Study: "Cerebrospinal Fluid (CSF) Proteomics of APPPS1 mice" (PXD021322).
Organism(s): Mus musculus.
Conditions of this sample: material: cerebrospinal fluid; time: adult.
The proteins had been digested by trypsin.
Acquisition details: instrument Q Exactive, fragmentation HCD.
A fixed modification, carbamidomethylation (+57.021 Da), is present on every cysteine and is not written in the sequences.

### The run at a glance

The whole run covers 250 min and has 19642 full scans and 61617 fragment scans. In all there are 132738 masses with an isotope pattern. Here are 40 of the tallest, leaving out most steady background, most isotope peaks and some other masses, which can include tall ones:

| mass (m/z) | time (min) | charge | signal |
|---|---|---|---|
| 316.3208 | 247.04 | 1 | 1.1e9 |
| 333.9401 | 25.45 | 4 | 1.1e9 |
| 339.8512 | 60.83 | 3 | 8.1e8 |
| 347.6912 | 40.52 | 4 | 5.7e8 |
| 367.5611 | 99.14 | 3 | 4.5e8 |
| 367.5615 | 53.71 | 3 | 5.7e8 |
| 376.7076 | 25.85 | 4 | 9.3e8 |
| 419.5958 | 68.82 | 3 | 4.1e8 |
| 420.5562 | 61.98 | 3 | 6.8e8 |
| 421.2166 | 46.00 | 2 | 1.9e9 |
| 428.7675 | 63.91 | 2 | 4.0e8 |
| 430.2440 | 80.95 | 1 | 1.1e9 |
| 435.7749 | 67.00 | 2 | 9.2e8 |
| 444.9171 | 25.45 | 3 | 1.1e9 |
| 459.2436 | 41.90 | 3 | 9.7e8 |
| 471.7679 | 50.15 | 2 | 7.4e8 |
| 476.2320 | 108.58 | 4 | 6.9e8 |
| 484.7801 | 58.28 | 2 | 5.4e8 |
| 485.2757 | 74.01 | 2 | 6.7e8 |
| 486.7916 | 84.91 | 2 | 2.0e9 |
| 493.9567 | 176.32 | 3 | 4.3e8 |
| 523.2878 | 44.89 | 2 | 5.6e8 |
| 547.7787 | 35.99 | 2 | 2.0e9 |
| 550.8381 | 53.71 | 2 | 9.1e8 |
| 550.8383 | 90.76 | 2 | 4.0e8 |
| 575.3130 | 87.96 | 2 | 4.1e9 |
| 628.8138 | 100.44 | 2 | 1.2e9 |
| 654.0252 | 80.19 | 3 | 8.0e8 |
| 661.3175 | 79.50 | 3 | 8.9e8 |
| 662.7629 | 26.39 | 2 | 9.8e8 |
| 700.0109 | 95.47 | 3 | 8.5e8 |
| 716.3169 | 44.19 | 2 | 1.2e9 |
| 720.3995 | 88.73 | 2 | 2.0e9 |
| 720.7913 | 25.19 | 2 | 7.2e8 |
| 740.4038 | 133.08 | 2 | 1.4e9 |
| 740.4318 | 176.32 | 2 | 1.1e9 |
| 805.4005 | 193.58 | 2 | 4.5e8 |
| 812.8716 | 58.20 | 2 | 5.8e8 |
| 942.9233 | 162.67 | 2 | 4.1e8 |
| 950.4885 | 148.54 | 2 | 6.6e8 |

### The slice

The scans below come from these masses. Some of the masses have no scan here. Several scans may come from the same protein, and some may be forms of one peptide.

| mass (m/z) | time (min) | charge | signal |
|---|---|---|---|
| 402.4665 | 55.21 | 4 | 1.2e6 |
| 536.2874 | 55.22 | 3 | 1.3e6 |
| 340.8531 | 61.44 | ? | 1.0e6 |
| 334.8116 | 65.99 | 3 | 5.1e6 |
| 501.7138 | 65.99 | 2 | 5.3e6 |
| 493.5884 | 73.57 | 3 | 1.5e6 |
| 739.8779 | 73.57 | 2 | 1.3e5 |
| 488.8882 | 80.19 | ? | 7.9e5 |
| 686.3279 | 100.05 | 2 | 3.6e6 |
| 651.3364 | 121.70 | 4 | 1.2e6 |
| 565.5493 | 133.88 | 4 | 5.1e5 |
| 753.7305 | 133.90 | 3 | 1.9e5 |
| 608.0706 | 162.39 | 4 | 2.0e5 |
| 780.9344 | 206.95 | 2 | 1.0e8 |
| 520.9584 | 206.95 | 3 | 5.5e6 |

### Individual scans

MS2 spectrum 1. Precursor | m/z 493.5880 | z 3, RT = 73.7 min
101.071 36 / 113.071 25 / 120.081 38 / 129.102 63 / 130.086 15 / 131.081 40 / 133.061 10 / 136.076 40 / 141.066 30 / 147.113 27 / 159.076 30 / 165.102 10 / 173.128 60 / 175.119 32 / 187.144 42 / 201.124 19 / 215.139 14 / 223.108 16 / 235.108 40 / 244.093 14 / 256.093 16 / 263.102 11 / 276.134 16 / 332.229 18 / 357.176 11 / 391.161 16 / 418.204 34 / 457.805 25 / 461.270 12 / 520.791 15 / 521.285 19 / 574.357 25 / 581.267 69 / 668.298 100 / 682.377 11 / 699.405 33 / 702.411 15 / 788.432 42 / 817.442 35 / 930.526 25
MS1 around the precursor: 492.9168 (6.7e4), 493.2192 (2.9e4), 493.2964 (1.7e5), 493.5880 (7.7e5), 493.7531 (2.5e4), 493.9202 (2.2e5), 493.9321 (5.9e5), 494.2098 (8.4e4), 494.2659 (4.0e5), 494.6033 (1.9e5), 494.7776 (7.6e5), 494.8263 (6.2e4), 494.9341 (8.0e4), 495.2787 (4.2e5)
Suggested sequence: GTDFQLN(deam)QLEGKK (confident, 98%)
Assigned peaks:
129.102 → y1-H2O
131.081 → a2
120.081 → immonium F
101.071 → immonium Q
817.442 → y7
159.076 → b2
141.066 → b2-H2O
147.113 → y1
930.526 → y8
574.357 → y5
521.285 → y9-NH3^2
332.229 → y3
256.093 → b3-H2O
391.161 → int. DFQ
702.411 → y6
130.086 → y1-NH3
520.791 → y9-H2O^2
461.270 → y4
357.176 → int. QLN(deam)

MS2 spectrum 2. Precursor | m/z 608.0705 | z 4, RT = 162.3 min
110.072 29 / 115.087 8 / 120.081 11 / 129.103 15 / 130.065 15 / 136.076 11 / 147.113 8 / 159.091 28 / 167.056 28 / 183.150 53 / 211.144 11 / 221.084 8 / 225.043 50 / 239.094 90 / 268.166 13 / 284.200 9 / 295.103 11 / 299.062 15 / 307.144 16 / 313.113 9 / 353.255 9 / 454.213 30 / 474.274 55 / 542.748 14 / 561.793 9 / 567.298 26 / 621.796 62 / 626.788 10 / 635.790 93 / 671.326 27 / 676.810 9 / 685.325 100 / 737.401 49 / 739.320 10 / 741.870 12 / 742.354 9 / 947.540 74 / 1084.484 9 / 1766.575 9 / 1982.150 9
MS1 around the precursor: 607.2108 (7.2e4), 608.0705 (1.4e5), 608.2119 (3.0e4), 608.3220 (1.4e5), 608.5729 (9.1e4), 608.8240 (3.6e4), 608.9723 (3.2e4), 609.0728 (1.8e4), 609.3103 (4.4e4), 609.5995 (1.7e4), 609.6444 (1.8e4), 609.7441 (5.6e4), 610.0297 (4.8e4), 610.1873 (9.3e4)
Suggested sequence: SCHTGLGRSAGWVIPIGLLFCK (fairly confident, 90%)
Assigned peaks:
685.325 → b13^2
635.790 → b12^2
947.540 → y8
474.274 → y8^2
183.150 → int. IP-CO
737.401 → y6
454.213 → y3
110.072 → immonium H
159.091 → immonium W
567.298 → y4
307.144 → y2
129.103 → y1-H2O
542.748 → b11^2
268.166 → int. PIG
741.870 → b14^2
211.144 → int. IP
120.081 → immonium F
626.788 → b12-H2O^2
676.810 → b13-NH3^2
1084.484 → b11
147.113 → y1

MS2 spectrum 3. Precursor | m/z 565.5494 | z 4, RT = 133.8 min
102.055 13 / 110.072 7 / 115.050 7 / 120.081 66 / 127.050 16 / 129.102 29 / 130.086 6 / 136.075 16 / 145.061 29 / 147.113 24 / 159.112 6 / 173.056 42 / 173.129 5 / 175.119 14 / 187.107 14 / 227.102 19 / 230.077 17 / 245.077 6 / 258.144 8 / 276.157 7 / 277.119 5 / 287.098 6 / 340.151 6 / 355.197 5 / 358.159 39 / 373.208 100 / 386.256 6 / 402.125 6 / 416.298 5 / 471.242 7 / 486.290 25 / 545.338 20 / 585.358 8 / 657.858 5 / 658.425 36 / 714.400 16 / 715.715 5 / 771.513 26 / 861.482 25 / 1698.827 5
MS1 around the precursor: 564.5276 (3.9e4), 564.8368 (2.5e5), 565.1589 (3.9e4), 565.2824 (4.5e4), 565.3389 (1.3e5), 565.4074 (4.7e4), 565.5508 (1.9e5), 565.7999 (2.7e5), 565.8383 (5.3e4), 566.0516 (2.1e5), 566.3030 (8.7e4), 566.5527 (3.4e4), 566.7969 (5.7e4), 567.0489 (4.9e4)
Suggested sequence: DGGGDVAFVKHTTIFEVLPEK (confident, 99%)
Assigned peaks:
373.208 → y3
120.081 → immonium F
173.056 → b2
129.102 → y1-H2O
145.061 → a2
861.482 → y7
486.290 → y4
147.113 → y1
227.102 → int. PE
230.077 → b3
714.400 → y6
187.107 → y3^2
102.055 → immonium E
585.358 → y5
258.144 → y2-H2O
115.050 → int. GG
110.072 → immonium H
276.157 → y2
287.098 → b4
130.086 → y1-NH3
402.125 → b5
277.119 → int. FE
355.197 → y3-H2O

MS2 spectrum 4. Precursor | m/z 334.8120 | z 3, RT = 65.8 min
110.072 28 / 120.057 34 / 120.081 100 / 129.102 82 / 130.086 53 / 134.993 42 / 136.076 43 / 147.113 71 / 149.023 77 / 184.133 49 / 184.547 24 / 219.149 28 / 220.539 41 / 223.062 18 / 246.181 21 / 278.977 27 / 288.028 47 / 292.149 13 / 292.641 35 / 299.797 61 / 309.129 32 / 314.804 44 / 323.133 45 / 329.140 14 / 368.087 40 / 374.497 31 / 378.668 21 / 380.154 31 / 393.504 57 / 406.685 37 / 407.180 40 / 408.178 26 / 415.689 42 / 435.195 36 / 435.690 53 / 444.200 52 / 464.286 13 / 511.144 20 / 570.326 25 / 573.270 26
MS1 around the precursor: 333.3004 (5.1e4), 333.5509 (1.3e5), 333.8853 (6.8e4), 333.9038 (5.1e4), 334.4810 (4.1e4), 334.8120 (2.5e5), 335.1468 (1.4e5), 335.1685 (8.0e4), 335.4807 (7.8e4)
Suggested sequence: DGGGDVAFVK with a calcium ion in place of two protons (+37.947 Da) (unlocalised) (fairly confident, 90%)
Assigned peaks:
120.081 → immonium F
129.102 → y1-H2O
147.113 → y1
435.690 → y9-NH3^2
130.086 → y1-NH3
444.200 → y9^2
415.689 → y8^2
407.180 → y8-NH3^2
406.685 → y8-H2O^2
435.195 → y9-H2O^2
246.181 → y2
378.668 → y7-NH3^2
329.140 → parent-NH3^3
464.286 → y4

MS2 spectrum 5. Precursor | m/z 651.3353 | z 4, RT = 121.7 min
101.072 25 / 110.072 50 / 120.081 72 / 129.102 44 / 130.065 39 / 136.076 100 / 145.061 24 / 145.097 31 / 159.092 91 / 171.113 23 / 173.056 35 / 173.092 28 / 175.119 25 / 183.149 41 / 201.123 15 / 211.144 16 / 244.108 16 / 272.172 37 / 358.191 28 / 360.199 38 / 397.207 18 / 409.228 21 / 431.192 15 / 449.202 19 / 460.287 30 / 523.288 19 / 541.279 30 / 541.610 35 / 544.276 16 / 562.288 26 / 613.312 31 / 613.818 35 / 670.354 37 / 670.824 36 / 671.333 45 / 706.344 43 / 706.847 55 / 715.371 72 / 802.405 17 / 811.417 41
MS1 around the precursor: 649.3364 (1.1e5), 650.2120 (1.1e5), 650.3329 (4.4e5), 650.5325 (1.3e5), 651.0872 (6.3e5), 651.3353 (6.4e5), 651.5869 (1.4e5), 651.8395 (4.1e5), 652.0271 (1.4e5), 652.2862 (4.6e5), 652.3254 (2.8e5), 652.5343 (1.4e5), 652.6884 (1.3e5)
Suggested sequence: DGGGDVAFVKHTTIFEVLPEKADR isolated at M+1 (tentative, 50%)
Assigned peaks:
120.081 → immonium F
715.371 → y6
110.072 → immonium H
811.417 → y7-NH3
173.056 → b2
358.191 → y6^2
175.119 → y1
145.061 → a2

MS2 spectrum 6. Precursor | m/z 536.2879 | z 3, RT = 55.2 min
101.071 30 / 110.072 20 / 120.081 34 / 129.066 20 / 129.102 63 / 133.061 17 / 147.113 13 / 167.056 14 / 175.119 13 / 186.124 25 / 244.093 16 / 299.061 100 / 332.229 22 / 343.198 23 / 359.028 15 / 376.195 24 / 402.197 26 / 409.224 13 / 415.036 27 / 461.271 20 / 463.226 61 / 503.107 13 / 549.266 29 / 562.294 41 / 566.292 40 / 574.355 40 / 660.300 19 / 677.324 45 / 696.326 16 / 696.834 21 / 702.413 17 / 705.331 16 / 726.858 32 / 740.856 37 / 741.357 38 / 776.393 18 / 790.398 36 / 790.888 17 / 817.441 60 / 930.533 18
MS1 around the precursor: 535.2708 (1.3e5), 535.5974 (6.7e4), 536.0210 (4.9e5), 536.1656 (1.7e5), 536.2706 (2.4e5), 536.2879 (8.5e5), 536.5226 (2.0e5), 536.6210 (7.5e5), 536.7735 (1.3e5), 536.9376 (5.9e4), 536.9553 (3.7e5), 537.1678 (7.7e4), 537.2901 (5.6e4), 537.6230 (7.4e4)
Relative to scan 1, the neutral mass is about 128.10 Da heavier. The peaks in common include scan 1's y1, y3, y4, y5, y6, y7 and y8.
Suggested sequence: KGTDFQLN(deam)QLEGKK (confident, 98%)
Assigned peaks:
129.102 → y1-H2O
817.441 → y7
677.324 → b6
574.355 → y5
120.081 → immonium F
101.071 → immonium Q
549.266 → b5
402.197 → b4
186.124 → b2
343.198 → y6-NH3^2
332.229 → y3
461.271 → y4
660.300 → b6-NH3
930.533 → y8
702.413 → y6
147.113 → y1
409.224 → y7^2

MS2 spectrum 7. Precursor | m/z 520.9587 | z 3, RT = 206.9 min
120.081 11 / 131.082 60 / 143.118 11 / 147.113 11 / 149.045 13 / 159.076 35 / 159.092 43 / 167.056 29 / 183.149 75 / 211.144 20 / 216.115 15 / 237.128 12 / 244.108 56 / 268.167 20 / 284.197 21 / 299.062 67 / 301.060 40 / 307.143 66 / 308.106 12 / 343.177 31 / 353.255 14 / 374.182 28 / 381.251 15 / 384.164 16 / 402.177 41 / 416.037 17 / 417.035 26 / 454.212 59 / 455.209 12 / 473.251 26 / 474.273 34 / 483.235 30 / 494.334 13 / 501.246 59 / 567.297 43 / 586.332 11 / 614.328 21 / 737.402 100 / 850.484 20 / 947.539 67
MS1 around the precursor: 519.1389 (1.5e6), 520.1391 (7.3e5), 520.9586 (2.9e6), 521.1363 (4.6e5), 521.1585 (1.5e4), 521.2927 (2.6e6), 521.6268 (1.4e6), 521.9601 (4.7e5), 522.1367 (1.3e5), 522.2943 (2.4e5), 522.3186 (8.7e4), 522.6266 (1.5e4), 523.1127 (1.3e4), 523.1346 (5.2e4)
Compared with scan 2, the neutral mass is about 868.40 Da lighter. Recurring here: that scan's y1, y2, y3, y4, y6, y8 and y8^2.
Suggested sequence: SAGWVIPIGLLFCK (confident, 99%)
Assigned peaks:
737.402 → y6
183.149 → int. IP-CO
947.539 → y8
307.143 → y2
131.082 → a2
501.246 → b5
454.212 → y3
244.108 → int. GW
159.092 → immonium W
567.297 → y4
402.177 → b4
159.076 → b2
474.273 → y8^2
343.177 → int. GWV
483.235 → b5-H2O
374.182 → a4
473.251 → a5
614.328 → b6
284.197 → int. IGL
850.484 → y7
211.144 → int. IP
268.167 → int. PIG
384.164 → b4-H2O
216.115 → int. GW-CO
381.251 → int. IPIG
494.334 → int. PIGLL
308.106 → int. FC
586.332 → a6
147.113 → y1
120.081 → immonium F

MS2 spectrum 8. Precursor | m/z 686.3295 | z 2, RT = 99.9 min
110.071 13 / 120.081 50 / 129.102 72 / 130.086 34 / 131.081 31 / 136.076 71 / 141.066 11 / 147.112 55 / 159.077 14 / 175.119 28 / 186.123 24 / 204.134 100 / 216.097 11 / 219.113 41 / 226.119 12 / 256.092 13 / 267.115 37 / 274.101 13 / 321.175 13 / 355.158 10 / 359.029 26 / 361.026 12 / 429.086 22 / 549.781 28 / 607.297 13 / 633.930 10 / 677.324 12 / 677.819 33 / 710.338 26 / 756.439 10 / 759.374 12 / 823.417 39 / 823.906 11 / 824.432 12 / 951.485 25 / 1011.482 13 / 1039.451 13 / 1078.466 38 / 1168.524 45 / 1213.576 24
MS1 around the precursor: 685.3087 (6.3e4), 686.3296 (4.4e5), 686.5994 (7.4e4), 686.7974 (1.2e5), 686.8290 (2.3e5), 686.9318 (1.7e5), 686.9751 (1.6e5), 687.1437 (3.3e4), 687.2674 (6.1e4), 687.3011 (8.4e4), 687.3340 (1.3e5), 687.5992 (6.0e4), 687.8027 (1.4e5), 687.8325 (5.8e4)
Relative to scan 1, the neutral mass is about 107.10 Da lighter. Shared peaks include scan 1's b2 and y1. Moved by the same mass: scan 1's y7 to 710.338 (y6 here), y8 to 823.417 (y7 here).
Suggested sequence: GTDFQLNQLEGK with a sodium ion in place of a proton (+21.982 Da); the site is not settled (fairly confident, 90%)
Assigned peaks:
204.134 → y2
129.102 → y1-H2O
147.112 → y1
120.081 → immonium F
1168.524 → b10
823.417 → y7
130.086 → y1-NH3
677.819 → parent-NH3^2
131.081 → a2
549.781 → y9^2
710.338 → y6
951.485 → y8
186.123 → y2-H2O
1213.576 → y10
159.077 → b2
607.297 → y10^2
256.092 → b3-H2O
274.101 → b3
677.324 → parent-H2O^2
141.066 → b2-H2O
355.158 → y3

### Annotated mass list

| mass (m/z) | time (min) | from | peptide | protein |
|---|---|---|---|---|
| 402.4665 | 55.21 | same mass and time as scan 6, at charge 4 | KGTDFQLN(deam)QLEGKK | Tf |
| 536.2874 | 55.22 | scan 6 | KGTDFQLN(deam)QLEGKK | Tf |
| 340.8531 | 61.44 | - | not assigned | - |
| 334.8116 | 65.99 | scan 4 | DGGGDVAFVK with a calcium ion in place of two protons (+37.947 Da); the site is not settled | Tf |
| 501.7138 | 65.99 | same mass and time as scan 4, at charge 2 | DGGGDVAFVK, carrying a calcium ion in place of two protons (+37.947 Da) at an undetermined site | Tf |
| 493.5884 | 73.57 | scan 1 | GTDFQLN(deam)QLEGKK | Tf |
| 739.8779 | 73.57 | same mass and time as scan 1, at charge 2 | GTDFQLN(deam)QLEGKK | Tf |
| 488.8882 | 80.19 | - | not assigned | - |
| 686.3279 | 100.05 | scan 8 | GTDFQLNQLEGK with a sodium ion in place of a proton (+21.982 Da) (unlocalised) | Tf |
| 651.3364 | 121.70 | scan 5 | DGGGDVAFVKHTTIFEVLPEKADR isolated at M+1 (uncertain) | Tf, if the peptide is right |
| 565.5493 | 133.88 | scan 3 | DGGGDVAFVKHTTIFEVLPEK | Tf |
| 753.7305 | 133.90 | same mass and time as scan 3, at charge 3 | DGGGDVAFVKHTTIFEVLPEK | Tf |
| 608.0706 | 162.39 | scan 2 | SCHTGLGRSAGWVIPIGLLFCK | Tf |
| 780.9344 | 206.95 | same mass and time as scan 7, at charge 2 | SAGWVIPIGLLFCK | Tf |
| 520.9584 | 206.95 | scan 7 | SAGWVIPIGLLFCK | Tf |

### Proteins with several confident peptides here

- Scans 1, 2, 3, 4, 6, 7 and 8: 7 peptides of Serotransferrin (Tf, Q921I1). These scans cover residues 122-157 and 216-236 of its 697 residues. Scan 5 may belong here too.